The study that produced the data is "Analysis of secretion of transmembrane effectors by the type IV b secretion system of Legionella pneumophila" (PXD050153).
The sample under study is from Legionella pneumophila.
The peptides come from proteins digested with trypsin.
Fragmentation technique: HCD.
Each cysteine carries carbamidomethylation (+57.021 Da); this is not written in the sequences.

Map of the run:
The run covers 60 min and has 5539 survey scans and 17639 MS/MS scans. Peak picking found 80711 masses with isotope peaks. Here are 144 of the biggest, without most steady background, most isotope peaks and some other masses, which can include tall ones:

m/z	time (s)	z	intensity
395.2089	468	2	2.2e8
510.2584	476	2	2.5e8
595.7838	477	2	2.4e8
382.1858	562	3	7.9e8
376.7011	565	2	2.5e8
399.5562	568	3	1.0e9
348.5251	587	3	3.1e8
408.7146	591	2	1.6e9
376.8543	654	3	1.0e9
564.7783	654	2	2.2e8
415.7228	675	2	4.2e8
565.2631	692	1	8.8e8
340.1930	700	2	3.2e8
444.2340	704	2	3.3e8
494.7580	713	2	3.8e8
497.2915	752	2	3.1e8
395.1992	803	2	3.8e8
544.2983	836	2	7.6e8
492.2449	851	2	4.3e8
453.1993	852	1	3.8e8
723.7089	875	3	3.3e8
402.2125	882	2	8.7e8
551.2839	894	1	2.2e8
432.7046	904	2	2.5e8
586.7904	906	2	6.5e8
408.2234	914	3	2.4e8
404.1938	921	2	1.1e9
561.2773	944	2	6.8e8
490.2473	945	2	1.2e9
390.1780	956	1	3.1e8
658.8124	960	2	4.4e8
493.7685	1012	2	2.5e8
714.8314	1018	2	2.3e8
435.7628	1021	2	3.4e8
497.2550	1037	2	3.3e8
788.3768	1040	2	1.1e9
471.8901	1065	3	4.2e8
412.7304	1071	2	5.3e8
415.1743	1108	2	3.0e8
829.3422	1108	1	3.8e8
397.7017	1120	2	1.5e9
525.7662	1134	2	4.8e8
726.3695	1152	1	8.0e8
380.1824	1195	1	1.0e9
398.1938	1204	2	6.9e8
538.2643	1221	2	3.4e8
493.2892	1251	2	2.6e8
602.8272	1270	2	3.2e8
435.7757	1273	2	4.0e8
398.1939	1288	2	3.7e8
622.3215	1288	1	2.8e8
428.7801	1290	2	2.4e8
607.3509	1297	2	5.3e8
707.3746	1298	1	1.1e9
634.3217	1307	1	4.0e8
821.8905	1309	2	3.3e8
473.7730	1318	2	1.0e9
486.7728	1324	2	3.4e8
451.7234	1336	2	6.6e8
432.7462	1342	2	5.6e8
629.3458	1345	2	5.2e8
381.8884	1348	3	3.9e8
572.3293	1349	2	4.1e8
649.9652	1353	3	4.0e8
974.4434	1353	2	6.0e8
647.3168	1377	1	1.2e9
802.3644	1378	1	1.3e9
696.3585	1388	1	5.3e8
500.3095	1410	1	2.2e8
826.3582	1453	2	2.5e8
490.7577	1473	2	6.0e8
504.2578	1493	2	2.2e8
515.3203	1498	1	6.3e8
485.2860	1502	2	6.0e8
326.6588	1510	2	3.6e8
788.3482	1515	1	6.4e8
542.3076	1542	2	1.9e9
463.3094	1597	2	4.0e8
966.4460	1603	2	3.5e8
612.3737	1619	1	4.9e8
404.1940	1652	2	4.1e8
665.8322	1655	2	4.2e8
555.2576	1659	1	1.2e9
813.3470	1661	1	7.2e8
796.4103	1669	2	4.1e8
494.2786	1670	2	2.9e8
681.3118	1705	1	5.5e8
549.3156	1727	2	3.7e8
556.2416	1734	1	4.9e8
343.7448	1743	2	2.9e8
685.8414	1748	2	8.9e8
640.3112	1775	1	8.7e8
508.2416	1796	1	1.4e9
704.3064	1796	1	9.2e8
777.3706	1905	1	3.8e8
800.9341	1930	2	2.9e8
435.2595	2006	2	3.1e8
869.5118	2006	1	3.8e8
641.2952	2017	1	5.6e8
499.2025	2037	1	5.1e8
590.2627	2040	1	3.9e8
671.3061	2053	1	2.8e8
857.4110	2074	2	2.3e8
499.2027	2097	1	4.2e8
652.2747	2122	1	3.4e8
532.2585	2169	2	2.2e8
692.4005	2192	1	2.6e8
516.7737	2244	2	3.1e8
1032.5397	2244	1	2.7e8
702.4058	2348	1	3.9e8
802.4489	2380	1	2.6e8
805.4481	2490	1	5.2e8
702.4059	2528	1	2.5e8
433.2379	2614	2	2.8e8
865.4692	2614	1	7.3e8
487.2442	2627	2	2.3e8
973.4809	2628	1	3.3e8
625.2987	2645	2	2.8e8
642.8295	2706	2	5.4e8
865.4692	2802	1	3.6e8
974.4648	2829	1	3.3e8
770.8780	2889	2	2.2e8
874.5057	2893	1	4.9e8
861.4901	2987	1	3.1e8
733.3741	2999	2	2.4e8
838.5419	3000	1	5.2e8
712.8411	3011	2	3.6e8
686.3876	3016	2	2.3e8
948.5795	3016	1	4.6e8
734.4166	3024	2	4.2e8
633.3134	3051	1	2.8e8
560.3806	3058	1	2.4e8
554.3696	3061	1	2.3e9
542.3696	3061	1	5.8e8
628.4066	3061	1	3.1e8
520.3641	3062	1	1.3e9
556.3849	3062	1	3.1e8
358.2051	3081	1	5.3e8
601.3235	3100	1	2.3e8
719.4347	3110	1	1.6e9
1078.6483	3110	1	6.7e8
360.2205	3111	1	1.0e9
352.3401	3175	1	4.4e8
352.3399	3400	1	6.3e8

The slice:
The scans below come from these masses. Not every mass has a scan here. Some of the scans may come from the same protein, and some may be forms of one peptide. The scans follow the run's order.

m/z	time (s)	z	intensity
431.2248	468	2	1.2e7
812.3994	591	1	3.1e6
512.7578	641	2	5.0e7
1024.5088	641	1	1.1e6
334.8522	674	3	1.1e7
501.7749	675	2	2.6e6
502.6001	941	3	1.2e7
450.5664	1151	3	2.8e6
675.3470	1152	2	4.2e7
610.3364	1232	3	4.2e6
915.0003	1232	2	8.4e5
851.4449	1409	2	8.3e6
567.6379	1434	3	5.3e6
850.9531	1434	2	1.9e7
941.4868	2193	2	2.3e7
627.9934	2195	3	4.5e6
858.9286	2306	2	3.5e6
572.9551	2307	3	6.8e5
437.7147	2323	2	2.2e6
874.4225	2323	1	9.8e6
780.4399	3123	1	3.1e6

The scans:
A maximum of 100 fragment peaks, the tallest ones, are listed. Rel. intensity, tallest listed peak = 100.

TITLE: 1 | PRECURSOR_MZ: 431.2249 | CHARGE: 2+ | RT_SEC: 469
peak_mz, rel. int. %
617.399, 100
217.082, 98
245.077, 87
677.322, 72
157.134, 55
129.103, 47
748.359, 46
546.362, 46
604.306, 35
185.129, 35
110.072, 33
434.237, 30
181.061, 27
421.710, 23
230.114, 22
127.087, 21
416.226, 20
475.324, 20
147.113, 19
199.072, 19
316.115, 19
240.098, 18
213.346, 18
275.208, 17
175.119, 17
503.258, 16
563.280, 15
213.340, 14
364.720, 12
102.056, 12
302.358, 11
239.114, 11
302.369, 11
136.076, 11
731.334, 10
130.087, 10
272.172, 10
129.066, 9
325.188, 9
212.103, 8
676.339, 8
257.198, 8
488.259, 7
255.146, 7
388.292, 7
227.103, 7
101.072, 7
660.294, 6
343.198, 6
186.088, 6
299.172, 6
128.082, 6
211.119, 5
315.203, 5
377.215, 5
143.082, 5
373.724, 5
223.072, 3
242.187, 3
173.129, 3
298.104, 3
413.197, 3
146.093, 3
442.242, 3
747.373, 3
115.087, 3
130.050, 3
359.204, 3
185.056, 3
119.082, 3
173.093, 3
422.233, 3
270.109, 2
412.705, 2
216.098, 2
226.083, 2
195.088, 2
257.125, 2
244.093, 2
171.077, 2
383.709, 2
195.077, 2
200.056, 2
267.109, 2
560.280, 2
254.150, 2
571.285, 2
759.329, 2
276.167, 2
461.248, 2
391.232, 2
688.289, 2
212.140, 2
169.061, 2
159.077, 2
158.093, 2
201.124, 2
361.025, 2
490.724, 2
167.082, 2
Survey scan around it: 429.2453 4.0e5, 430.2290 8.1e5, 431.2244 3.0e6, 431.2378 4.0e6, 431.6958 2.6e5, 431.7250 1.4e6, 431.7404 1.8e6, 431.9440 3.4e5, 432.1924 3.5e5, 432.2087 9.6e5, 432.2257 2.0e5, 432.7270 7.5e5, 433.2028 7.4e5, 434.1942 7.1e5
Candidate sequences:
1) LANEGTTR (0.99)
Annotated peaks:
mz,ion
175.119,y1
276.167,y2
377.215,y3
434.237,y4
563.280,y5
677.322,y6
748.359,y7
185.129,b2
299.172,b3
158.093,y1-NH3
359.204,y3-H2O
416.226,y4-H2O
660.294,y6-NH3
731.334,y7-NH3
157.134,a2
102.056,imm E

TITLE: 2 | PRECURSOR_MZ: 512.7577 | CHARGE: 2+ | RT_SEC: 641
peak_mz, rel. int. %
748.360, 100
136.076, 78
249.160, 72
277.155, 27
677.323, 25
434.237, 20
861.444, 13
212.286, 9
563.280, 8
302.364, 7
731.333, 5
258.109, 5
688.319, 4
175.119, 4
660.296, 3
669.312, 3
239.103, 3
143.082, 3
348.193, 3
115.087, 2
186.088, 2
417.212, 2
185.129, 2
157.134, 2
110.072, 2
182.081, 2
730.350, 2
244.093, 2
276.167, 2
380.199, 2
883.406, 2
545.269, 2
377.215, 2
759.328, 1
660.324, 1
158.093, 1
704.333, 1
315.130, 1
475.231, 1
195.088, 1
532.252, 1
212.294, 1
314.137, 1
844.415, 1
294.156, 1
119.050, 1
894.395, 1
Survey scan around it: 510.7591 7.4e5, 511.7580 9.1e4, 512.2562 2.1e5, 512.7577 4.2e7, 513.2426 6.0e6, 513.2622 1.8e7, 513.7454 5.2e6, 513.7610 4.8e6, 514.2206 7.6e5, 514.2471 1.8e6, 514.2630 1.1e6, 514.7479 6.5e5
Against scan 1, the neutral mass is about 163.07 Da heavier. The peaks in common include that scan's y1, y2, y3, y4, y5, y6 and y7. Shifted by that mass: that scan's b2 to 348.193 (b3 here).
Candidate sequences:
1) YLANEGTTR (0.99)
Annotated peaks:
mz,ion
175.119,y1
276.167,y2
377.215,y3
434.237,y4
563.280,y5
677.323,y6
748.360,y7
861.444,y8
277.155,b2
348.193,b3
158.093,y1-NH3
417.212,y4-NH3
545.269,y5-H2O
660.296,y6-NH3
730.350,y7-H2O
844.415,y8-NH3
731.333,b7-H2O
249.160,a2
157.134,LA-CO internal
185.129,LA internal
186.088,AN internal
244.093,NE internal
315.130,ANE internal
136.076,imm Y

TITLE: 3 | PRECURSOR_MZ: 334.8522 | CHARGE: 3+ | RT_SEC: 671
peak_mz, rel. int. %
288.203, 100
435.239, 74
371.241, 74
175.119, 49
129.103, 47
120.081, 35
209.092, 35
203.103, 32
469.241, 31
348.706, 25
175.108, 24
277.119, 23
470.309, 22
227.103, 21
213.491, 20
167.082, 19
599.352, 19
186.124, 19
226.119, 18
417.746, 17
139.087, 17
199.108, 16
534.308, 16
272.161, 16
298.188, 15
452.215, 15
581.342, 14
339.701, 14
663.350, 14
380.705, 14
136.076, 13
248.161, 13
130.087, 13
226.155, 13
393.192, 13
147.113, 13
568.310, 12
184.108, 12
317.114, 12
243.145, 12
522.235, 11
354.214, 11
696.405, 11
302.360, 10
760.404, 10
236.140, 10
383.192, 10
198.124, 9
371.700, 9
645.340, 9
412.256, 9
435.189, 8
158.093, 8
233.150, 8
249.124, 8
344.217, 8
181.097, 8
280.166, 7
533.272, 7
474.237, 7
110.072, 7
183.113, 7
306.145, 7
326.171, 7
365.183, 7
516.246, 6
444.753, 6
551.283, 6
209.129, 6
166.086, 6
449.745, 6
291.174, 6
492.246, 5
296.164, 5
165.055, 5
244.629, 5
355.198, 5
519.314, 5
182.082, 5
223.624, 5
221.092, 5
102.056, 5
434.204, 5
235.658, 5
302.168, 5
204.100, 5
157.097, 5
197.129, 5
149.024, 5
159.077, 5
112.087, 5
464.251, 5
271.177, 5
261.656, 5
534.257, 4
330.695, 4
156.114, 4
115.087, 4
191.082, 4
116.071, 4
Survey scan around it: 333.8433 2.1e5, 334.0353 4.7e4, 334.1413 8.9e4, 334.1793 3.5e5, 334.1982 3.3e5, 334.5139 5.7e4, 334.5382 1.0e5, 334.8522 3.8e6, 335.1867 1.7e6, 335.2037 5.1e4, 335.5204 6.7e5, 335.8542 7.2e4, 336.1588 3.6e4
Candidate sequences:
1) NKPEVM[Oxidation]LR (0.99)
Annotated peaks:
mz,ion
175.119,y1
288.203,y2
435.239,y3
534.308,y4
663.350,y5
760.404,y6
380.705,y6++
444.753,y7++
243.145,b2
469.241,b4
568.310,b5
158.093,y1-NH3
271.177,y2-NH3
371.241,y3-CH4SO
470.309,y4-CH4SO
599.352,y5-CH4SO
645.340,y5-H2O
696.405,y6-CH4SO
348.706,y6-CH4SO++
371.700,y6-H2O++
226.119,b2-NH3
452.215,b4-NH3
551.283,b5-NH3
326.171,PEV internal
355.198,KPE internal
102.056,imm E
112.087,imm R-NH3

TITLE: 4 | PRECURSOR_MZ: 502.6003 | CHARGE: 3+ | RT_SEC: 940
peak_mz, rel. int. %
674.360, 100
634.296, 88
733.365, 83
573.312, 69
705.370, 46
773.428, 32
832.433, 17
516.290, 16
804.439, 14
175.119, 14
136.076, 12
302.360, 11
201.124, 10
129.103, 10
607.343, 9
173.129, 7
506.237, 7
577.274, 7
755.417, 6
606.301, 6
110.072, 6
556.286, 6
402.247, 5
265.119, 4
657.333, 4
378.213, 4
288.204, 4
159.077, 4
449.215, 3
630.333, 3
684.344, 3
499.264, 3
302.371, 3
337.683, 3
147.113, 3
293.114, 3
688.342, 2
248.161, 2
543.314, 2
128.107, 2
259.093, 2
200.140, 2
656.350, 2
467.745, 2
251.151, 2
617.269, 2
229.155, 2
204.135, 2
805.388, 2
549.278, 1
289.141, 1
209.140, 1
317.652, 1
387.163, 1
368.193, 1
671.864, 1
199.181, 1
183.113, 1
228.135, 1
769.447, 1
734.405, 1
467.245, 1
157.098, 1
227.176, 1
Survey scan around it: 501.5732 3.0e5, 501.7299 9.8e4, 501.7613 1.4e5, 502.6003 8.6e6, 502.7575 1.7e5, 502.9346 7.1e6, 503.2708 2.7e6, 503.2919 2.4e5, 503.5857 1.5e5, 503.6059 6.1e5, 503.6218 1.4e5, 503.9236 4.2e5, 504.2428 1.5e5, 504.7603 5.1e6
Candidate sequences:
1) RYEGAGVVTGNNLR (0.50)
2) RYEGAGVVTGNNIR (0.50)
Annotated peaks (top candidate):
mz,ion
175.119,y1
288.204,y2
402.247,y3
516.290,y4
573.312,y5
674.360,y6
337.683,y6++
773.428,y7
449.215,b3
506.237,b4
577.274,b5
289.141,b5++
634.296,b6
317.652,b6++
733.365,b7
832.433,b8
467.245,b9++
499.264,y4-NH3
556.286,y5-NH3
656.350,y6-H2O
657.333,y6-NH3
755.417,y7-H2O
378.213,y7-H2O++
617.269,b6-NH3
549.278,a5
606.301,a6
705.370,a7
804.439,a8
129.103,GV-CO internal
157.098,GV internal
159.077,TG internal
173.129,VT-CO internal
183.113,VT-H2O internal
200.140,NL-CO internal
201.124,VT internal
228.135,NL internal
265.119,YE-CO internal
293.114,YE internal
387.163,TGNN internal
136.076,imm Y

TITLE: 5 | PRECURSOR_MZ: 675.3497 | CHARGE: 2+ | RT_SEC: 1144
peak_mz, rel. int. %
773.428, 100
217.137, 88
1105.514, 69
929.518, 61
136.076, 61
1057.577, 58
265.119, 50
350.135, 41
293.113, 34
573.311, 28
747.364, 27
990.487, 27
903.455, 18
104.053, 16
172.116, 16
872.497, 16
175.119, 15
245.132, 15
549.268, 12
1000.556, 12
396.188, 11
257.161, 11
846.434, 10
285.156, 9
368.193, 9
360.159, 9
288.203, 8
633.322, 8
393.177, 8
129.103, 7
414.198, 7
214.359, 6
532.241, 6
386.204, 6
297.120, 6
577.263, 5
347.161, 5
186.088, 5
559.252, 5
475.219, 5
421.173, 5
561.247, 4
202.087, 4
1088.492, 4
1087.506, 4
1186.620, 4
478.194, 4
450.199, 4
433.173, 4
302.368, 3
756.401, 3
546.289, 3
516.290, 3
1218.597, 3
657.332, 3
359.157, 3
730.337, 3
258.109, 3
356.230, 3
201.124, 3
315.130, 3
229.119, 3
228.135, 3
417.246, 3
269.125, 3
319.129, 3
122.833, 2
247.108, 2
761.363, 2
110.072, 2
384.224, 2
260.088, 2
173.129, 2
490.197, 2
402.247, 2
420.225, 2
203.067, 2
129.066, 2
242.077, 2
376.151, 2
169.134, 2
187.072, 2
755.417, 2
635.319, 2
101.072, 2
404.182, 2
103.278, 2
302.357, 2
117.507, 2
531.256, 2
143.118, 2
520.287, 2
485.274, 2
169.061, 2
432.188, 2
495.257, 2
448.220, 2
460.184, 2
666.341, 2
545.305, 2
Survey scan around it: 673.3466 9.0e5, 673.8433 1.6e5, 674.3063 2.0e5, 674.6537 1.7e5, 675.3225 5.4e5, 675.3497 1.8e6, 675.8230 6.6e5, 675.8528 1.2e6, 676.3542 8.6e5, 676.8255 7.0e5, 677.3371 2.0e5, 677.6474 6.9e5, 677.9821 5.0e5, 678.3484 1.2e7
Candidate sequences:
1) YEGAGVVTGNNLR (0.45)
2) YEGAGVVTGNNIR (0.45)
Annotated peaks (top candidate):
mz,ion
175.119,y1
288.203,y2
402.247,y3
516.290,y4
573.311,y5
773.428,y7
872.497,y8
929.518,y9
1000.556,y10
1057.577,y11
1186.620,y12
293.113,b2
350.135,b3
421.173,b4
478.194,b5
577.263,b6
657.332,y6-NH3
755.417,y7-H2O
756.401,y7-NH3
520.287,y11-H2O++
460.184,b5-H2O
559.252,b6-H2O
265.119,a2
393.177,a4
450.199,a5
549.268,a6
666.341,precursor-H2O++
101.072,GA-CO internal
129.066,GA internal
169.061,EG-H2O internal
173.129,VT-CO internal
186.088,GAG internal
187.072,EG internal
201.124,VT internal
228.135,NL internal
258.109,EGA internal
285.156,GAGV internal
315.130,EGAG internal
136.076,imm Y

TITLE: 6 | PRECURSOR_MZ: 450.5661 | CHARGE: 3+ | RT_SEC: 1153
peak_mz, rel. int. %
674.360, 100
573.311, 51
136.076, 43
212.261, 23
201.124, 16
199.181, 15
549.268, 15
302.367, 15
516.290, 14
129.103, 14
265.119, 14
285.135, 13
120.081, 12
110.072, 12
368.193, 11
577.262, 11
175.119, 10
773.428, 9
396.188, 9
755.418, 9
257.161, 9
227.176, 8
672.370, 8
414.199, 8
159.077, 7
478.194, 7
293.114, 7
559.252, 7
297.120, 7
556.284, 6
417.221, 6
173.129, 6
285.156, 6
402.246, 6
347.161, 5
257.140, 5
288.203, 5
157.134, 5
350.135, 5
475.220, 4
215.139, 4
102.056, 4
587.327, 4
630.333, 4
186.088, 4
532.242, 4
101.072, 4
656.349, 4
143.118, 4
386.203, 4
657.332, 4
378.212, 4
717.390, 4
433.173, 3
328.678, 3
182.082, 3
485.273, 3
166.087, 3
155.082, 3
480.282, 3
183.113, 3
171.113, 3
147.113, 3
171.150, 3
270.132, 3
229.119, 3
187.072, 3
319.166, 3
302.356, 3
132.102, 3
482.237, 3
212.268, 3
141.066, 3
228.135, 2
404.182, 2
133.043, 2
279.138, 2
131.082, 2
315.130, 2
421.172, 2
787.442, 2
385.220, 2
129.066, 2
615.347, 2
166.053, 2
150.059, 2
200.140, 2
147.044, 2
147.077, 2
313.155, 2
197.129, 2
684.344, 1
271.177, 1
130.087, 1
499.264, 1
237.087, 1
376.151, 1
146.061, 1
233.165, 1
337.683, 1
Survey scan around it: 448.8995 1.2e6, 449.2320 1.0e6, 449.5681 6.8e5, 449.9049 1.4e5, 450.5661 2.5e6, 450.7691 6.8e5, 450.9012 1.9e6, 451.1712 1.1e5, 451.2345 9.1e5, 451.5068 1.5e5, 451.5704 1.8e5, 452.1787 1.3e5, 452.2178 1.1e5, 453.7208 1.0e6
Candidate sequences:
1) YEGAGVVTGNNLR (0.50)
2) YEGAGVVTGNNIR (0.50)
Annotated peaks (top candidate):
mz,ion
175.119,y1
288.203,y2
402.246,y3
516.290,y4
573.311,y5
674.360,y6
337.683,y6++
773.428,y7
293.114,b2
350.135,b3
421.172,b4
478.194,b5
577.262,b6
271.177,y2-NH3
385.220,y3-NH3
499.264,y4-NH3
556.284,y5-NH3
656.349,y6-H2O
657.332,y6-NH3
328.678,y6-H2O++
755.418,y7-H2O
378.212,y7-H2O++
559.252,b6-H2O
265.119,a2
549.268,a6
101.072,GA-CO internal
129.066,GA internal
131.082,TG-CO internal
141.066,TG-H2O internal
159.077,TG internal
173.129,VT-CO internal
183.113,VT-H2O internal
186.088,GAG internal
187.072,EG internal
200.140,NL-CO internal
201.124,VT internal
228.135,NL internal
285.156,GAGV internal
315.130,EGAG internal
102.056,imm E
136.076,imm Y

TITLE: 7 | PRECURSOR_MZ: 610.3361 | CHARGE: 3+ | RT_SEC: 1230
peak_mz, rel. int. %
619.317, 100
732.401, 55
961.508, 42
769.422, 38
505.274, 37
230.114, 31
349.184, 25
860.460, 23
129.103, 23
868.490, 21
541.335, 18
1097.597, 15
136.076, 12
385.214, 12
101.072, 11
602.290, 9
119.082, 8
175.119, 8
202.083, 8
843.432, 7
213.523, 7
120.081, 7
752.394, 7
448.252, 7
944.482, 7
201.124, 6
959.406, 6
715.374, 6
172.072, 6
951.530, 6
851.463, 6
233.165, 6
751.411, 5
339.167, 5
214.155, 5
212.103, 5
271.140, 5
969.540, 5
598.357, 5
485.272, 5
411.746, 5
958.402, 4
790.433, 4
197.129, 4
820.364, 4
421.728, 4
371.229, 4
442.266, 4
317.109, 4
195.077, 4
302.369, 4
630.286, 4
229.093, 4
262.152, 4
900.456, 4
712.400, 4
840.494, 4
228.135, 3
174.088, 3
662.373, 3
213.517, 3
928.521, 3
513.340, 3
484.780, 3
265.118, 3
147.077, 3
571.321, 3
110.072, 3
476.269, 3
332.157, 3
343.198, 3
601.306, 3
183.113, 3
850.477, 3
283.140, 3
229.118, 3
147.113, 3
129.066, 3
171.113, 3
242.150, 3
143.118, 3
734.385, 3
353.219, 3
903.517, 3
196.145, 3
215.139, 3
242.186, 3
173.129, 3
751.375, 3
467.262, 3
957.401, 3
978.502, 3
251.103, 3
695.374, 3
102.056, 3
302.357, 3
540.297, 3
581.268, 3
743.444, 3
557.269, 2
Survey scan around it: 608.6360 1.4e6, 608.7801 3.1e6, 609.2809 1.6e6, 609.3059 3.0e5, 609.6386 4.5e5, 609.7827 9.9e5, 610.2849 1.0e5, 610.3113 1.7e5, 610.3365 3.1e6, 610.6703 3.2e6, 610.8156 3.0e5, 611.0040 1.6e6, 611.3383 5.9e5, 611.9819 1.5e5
Candidate sequences:
1) KLEAVGNGVTQINGVSSR (0.99)
Annotated peaks:
mz,ion
175.119,y1
262.152,y2
349.184,y3
448.252,y4
505.274,y5
619.317,y6
732.401,y7
860.460,y8
961.508,y9
242.186,b2
371.229,b3
442.266,b4
541.335,b5
598.357,b6
712.400,b7
769.422,b8
385.214,b8++
868.490,b9
969.540,b10
485.272,b10++
1097.597,b11
332.157,y3-NH3
601.306,y6-H2O
602.290,y6-NH3
715.374,y7-NH3
843.432,y8-NH3
421.728,y8-H2O++
944.482,y9-NH3
353.219,b3-H2O
695.374,b7-NH3
751.411,b8-H2O
752.394,b8-NH3
850.477,b9-H2O
851.463,b9-NH3
951.530,b10-H2O
476.269,b10-H2O++
540.297,b11-H2O++
513.340,a5
840.494,a9
143.118,AV-CO internal
171.113,AV internal
172.072,GN internal
173.129,VT-CO internal
183.113,VT-H2O internal
201.124,VT internal
212.103,TQ-H2O internal
214.155,QI-CO internal
228.135,IN internal
229.093,GNG internal
230.114,TQ internal
242.150,QI internal
271.140,VGN internal
343.198,TQI internal
101.072,imm Q
102.056,imm E

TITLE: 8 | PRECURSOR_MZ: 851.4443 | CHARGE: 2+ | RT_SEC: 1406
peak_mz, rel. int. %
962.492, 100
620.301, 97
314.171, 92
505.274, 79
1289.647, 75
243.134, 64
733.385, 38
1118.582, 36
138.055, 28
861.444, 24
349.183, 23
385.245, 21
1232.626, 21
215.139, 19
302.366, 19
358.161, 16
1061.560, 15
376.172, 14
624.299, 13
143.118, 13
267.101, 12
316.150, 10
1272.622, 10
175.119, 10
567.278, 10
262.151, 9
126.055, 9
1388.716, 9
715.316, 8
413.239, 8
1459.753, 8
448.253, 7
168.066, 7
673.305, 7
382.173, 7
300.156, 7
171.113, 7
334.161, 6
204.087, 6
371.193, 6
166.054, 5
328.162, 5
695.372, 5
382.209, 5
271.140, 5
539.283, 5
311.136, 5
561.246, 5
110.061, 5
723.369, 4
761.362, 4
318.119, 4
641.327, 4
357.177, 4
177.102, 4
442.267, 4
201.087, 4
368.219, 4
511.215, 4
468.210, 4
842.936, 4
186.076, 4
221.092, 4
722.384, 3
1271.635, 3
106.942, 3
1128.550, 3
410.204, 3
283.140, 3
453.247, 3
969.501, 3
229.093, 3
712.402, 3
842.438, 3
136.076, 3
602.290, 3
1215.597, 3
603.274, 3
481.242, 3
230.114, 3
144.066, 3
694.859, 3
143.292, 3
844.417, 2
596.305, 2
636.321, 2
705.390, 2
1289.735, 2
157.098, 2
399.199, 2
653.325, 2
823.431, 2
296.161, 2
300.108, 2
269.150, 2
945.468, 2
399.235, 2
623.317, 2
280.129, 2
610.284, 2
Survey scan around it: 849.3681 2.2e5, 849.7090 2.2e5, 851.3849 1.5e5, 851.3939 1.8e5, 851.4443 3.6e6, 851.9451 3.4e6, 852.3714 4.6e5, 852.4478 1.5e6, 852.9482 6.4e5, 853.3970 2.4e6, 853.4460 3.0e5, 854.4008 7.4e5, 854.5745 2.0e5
Against scan 7, this peptide measures about 127.11 Da lighter. The peaks in common include scan 7's y1, y2, y3, y4 and y5.
Candidate sequences:
1) LEAVGNGVTQIN[Deamidated]GVSSR (0.99)
Annotated peaks:
mz,ion
175.119,y1
262.151,y2
349.183,y3
448.253,y4
505.274,y5
620.301,y6
733.385,y7
861.444,y8
962.492,y9
1061.560,y10
1118.582,y11
1232.626,y12
1289.647,y13
1388.716,y14
694.859,y14++
1459.753,y15
243.134,b2
314.171,b3
413.239,b4
641.327,b7
969.501,b10
602.290,y6-H2O
603.274,y6-NH3
844.417,y8-NH3
945.468,y9-NH3
1215.597,y12-NH3
1271.635,y13-H2O
1272.622,y13-NH3
636.321,y13-H2O++
296.161,b3-H2O
567.278,b6-NH3
623.317,b7-H2O
624.299,b7-NH3
722.384,b8-H2O
723.369,b8-NH3
823.431,b9-H2O
215.139,a2
385.245,a4
842.438,precursor-H2O++
842.936,precursor-NH3++
143.118,AV-CO internal
157.098,VG internal
171.113,AV internal
201.087,EA internal
229.093,GNG internal
230.114,TQ internal
271.140,VGN internal
300.156,EAV internal
328.162,VGNG internal
357.177,QIN[Deamidated] internal
442.267,VTQI internal

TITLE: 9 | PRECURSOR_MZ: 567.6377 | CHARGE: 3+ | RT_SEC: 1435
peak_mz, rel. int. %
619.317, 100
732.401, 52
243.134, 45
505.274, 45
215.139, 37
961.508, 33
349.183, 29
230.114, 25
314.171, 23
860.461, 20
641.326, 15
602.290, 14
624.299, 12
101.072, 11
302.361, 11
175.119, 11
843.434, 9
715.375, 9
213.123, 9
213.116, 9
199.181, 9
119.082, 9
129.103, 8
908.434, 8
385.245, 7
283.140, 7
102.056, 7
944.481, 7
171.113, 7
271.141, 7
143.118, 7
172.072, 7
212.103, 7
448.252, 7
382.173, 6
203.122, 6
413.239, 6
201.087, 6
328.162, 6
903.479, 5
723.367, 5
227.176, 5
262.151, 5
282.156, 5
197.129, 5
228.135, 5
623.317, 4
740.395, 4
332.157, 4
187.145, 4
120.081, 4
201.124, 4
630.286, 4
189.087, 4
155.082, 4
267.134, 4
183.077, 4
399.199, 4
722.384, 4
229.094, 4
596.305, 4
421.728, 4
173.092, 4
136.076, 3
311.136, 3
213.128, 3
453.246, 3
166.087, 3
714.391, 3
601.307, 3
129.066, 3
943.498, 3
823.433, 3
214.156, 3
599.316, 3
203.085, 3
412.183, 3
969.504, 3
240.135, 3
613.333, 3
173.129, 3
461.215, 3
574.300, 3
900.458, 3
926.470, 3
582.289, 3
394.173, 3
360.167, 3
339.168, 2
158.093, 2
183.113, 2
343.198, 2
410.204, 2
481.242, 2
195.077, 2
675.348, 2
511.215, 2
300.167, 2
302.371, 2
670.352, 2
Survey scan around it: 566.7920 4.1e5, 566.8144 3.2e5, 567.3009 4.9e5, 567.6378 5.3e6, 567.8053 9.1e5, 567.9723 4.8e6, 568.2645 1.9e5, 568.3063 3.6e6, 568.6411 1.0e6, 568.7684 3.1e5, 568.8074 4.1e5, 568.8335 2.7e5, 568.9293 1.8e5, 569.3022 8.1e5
Against scan 8, this peptide measures about 0.98 Da lighter. Recurring here: scan 8's b4, b7, b10, y1, y2, y3, y4 and y5. Moved by the same mass: that scan's y6 to 619.317, y7 to 732.401, y8 to 860.461, y9 to 961.508.
Candidate sequences:
1) LEAVGNGVTQINGVSSR (0.99)
Annotated peaks:
mz,ion
175.119,y1
262.151,y2
349.183,y3
448.252,y4
505.274,y5
619.317,y6
732.401,y7
860.461,y8
961.508,y9
243.134,b2
314.171,b3
413.239,b4
641.326,b7
740.395,b8
969.504,b10
158.093,y1-NH3
332.157,y3-NH3
601.307,y6-H2O
602.290,y6-NH3
714.391,y7-H2O
715.375,y7-NH3
843.434,y8-NH3
421.728,y8-H2O++
943.498,y9-H2O
944.481,y9-NH3
623.317,b7-H2O
624.299,b7-NH3
722.384,b8-H2O
723.367,b8-NH3
823.433,b9-H2O
215.139,a2
385.245,a4
613.333,a7
143.118,AV-CO internal
171.113,AV internal
172.072,GN internal
173.092,EA-CO internal
173.129,VT-CO internal
183.077,EA-H2O internal
183.113,VT-H2O internal
201.087,EA internal
201.124,VT internal
212.103,TQ-H2O internal
228.135,IN internal
229.094,GNG internal
230.114,TQ internal
271.141,VGN internal
328.162,VGNG internal
343.198,TQI internal
101.072,imm Q
102.056,imm E

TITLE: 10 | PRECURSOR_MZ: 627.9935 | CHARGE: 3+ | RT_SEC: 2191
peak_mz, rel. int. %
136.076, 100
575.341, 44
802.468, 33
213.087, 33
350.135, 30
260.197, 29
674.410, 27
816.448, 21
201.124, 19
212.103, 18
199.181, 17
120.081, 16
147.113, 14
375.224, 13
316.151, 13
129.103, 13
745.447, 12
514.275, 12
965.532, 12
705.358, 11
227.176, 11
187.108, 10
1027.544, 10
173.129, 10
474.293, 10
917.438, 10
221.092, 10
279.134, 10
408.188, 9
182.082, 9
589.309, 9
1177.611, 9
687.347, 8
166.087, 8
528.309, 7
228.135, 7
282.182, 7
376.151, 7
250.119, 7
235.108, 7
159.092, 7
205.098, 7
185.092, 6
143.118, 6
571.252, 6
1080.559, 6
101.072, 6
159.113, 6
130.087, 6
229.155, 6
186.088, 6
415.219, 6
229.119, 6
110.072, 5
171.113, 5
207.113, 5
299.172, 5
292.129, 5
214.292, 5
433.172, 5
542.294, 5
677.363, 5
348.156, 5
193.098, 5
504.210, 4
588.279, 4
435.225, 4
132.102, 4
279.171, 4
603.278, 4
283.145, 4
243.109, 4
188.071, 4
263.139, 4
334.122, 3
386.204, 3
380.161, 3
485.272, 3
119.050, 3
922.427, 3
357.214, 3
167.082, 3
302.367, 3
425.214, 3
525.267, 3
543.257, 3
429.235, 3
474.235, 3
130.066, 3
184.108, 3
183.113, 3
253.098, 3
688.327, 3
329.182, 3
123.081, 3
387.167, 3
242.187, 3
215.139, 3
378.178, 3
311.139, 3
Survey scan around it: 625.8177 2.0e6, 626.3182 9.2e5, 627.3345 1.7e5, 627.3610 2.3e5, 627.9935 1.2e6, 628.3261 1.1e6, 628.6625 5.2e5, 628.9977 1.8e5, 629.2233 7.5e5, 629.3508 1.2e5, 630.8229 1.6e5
Candidate sequences:
1) VSLGQGYPDYGAVTVDIK (0.99)
Annotated peaks:
mz,ion
147.113,y1
260.197,y2
375.224,y3
474.293,y4
575.341,y5
674.410,y6
745.447,y7
802.468,y8
965.532,y9
1080.559,y10
1177.611,y11
589.309,y11++
187.108,b2
357.214,b4
485.272,b5
542.294,b6
705.358,b7
917.438,b9
129.103,y1-H2O
130.087,y1-NH3
242.187,y2-H2O
279.171,y5-H2O++
282.182,b3-H2O
525.267,b6-NH3
687.347,b7-H2O
688.327,b7-NH3
159.113,a2
677.363,a7
143.118,LG-CO internal
171.113,LG internal
173.129,SL-CO internal
183.113,SL-H2O internal
185.092,PD-CO internal
186.088,GQ internal
193.098,GY-CO internal
201.124,SL internal
213.087,PD internal
221.092,GY internal
228.135,GAV internal
229.119,DI internal
243.109,GQG internal
292.129,YGA internal
299.172,LGQ internal
316.151,TVD internal
329.182,GAVT internal
376.151,YPD internal
386.204,SLGQ internal
415.219,VTVD internal
429.235,TVDI internal
433.172,GYPD internal
504.210,PDYGA internal
603.278,PDYGAV internal
101.072,imm Q
136.076,imm Y

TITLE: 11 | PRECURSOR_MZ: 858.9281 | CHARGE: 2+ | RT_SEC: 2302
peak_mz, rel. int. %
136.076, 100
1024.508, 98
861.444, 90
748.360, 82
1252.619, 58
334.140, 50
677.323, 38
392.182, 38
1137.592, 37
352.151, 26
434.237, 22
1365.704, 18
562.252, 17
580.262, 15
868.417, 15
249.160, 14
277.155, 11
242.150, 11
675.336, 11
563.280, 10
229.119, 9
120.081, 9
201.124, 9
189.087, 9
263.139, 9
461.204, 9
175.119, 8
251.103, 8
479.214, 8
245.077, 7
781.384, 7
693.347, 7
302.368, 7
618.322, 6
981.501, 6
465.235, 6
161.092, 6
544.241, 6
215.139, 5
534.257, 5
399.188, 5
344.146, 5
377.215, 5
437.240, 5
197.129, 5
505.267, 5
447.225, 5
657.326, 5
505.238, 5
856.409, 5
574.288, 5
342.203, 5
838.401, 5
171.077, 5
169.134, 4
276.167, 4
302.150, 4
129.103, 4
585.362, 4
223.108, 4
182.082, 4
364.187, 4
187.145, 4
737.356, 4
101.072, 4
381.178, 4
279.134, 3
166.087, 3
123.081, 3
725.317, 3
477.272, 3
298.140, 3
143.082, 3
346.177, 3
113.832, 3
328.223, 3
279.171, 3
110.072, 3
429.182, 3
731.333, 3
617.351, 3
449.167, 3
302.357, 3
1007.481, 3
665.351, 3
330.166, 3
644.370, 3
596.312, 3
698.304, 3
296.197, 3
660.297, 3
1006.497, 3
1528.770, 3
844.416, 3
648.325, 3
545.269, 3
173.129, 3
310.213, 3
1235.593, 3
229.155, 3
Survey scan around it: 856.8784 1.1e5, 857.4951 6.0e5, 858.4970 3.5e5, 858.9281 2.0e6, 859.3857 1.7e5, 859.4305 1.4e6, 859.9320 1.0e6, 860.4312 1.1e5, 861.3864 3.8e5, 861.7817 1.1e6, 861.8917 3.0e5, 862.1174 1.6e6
Relative to scan 2, the neutral mass is about 692.34 Da heavier. Recurring here: scan 2's y1, y2, y3, y4, y5, y6, y7 and y8.
Candidate sequences:
1) TSYLDLYLANEGTTR (0.99)
Annotated peaks:
mz,ion
175.119,y1
276.167,y2
377.215,y3
434.237,y4
563.280,y5
677.323,y6
748.360,y7
861.444,y8
1024.508,y9
1137.592,y10
1252.619,y11
1365.704,y12
1528.770,y13
189.087,b2
352.151,b3
465.235,b4
580.262,b5
693.347,b6
856.409,b7
545.269,y5-H2O
660.297,y6-NH3
731.333,y7-NH3
844.416,y8-NH3
1006.497,y9-H2O
1007.481,y9-NH3
1235.593,y11-NH3
171.077,b2-H2O
334.140,b3-H2O
447.225,b4-H2O
562.252,b5-H2O
675.336,b6-H2O
838.401,b7-H2O
161.092,a2
437.240,a4
665.351,a6
201.124,LD-CO internal
223.108,SY-CO internal
229.119,LD internal
249.160,YL-CO internal
251.103,SY internal
277.155,YL internal
342.203,LDL internal
346.177,SYL-H2O internal
364.187,SYL internal
392.182,YLD internal
479.214,SYLD internal
505.267,YLDL internal
136.076,imm Y

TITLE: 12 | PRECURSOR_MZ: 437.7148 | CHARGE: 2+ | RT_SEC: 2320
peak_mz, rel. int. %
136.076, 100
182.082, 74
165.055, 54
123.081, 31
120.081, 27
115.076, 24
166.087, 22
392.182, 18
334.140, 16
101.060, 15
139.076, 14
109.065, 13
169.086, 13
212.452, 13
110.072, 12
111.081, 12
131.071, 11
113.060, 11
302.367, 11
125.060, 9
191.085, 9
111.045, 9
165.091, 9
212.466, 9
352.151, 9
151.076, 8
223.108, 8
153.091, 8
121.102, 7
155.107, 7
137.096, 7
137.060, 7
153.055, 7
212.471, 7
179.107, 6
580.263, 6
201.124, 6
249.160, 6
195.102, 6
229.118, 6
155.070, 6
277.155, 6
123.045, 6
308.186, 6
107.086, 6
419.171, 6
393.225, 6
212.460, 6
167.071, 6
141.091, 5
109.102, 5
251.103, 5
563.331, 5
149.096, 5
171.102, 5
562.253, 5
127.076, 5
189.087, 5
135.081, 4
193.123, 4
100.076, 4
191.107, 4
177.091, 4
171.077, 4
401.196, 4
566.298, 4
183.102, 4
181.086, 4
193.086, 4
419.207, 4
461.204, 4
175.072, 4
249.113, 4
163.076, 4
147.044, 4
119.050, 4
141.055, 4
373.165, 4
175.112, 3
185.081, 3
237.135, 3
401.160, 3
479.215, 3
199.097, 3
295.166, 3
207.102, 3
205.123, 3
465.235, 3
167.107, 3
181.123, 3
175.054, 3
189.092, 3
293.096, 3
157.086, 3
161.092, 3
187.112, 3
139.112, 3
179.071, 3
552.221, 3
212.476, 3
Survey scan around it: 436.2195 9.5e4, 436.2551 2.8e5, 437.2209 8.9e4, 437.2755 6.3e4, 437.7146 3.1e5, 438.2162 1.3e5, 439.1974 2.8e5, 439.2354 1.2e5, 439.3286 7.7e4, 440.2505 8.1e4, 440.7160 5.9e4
Relative to scan 11, the neutral mass is about 842.43 Da lighter. The peaks in common include scan 11's b2, b3, b4 and b5. Shifted by that mass: scan 11's y9 to 182.082 (y1 here), y10 to 295.166 (y2 here).
Candidate sequences:
1) TSYLDLY (0.95)
Annotated peaks:
mz,ion
182.082,y1
295.166,y2
189.087,b2
352.151,b3
465.235,b4
580.263,b5
277.155,y2-H2O
392.182,y3-H2O
171.077,b2-H2O
334.140,b3-H2O
562.253,b5-H2O
161.092,a2
479.215,SYLD internal
136.076,imm Y

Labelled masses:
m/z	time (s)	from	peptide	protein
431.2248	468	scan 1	LANEGTTR	Putative auto-transporter adhesin head GIN domain-containing protein (A0AAN5PFL7)
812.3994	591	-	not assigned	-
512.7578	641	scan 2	YLANEGTTR	Putative auto-transporter adhesin head GIN domain-containing protein (A0AAN5PFL7)
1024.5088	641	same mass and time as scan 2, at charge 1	YLANEGTTR	Putative auto-transporter adhesin head GIN domain-containing protein (A0AAN5PFL7)
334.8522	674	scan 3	NKPEVM[Oxidation]LR	Putative auto-transporter adhesin head GIN domain-containing protein (A0AAN5PFL7)
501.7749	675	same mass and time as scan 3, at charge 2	NKPEVM[Oxidation]LR	Putative auto-transporter adhesin head GIN domain-containing protein (A0AAN5PFL7)
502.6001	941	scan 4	RYEGAGVVTGNNLR (I or L uncertain)	Putative auto-transporter adhesin head GIN domain-containing protein (A0AAN5PFL7)
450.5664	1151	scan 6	YEGAGVVTGNNLR (I or L uncertain)	Putative auto-transporter adhesin head GIN domain-containing protein (A0AAN5PFL7)
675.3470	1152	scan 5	YEGAGVVTGNNLR (I or L uncertain)	Putative auto-transporter adhesin head GIN domain-containing protein (A0AAN5PFL7)
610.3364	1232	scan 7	KLEAVGNGVTQINGVSSR	Putative auto-transporter adhesin head GIN domain-containing protein (A0AAN5PFL7)
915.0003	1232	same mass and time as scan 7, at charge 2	KLEAVGNGVTQINGVSSR	Putative auto-transporter adhesin head GIN domain-containing protein (A0AAN5PFL7)
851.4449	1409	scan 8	LEAVGNGVTQIN[Deamidated]GVSSR	Putative auto-transporter adhesin head GIN domain-containing protein (A0AAN5PFL7)
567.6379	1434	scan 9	LEAVGNGVTQINGVSSR	Putative auto-transporter adhesin head GIN domain-containing protein (A0AAN5PFL7)
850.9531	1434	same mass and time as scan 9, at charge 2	LEAVGNGVTQINGVSSR	Putative auto-transporter adhesin head GIN domain-containing protein (A0AAN5PFL7)
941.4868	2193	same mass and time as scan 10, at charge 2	VSLGQGYPDYGAVTVDIK	Putative auto-transporter adhesin head GIN domain-containing protein (A0AAN5PFL7)
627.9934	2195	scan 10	VSLGQGYPDYGAVTVDIK	Putative auto-transporter adhesin head GIN domain-containing protein (A0AAN5PFL7)
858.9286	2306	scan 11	TSYLDLYLANEGTTR	Putative auto-transporter adhesin head GIN domain-containing protein (A0AAN5PFL7)
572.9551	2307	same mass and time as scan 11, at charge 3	TSYLDLYLANEGTTR	Putative auto-transporter adhesin head GIN domain-containing protein (A0AAN5PFL7)
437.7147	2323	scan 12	TSYLDLY	Putative auto-transporter adhesin head GIN domain-containing protein (A0AAN5PFL7)
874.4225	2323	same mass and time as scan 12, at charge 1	TSYLDLY	Putative auto-transporter adhesin head GIN domain-containing protein (A0AAN5PFL7)
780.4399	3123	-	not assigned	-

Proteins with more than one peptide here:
- Scans 1, 2, 3, 4, 5, 6, 7, 8, 9, 10, 11 and 12: 10 peptides of Putative auto-transporter adhesin head GIN domain-containing protein (JBJ86_04065, A0AAN5PFL7). These scans cover residues 65-72, 92-109, 117-145 and 154-171 of its 320 residues.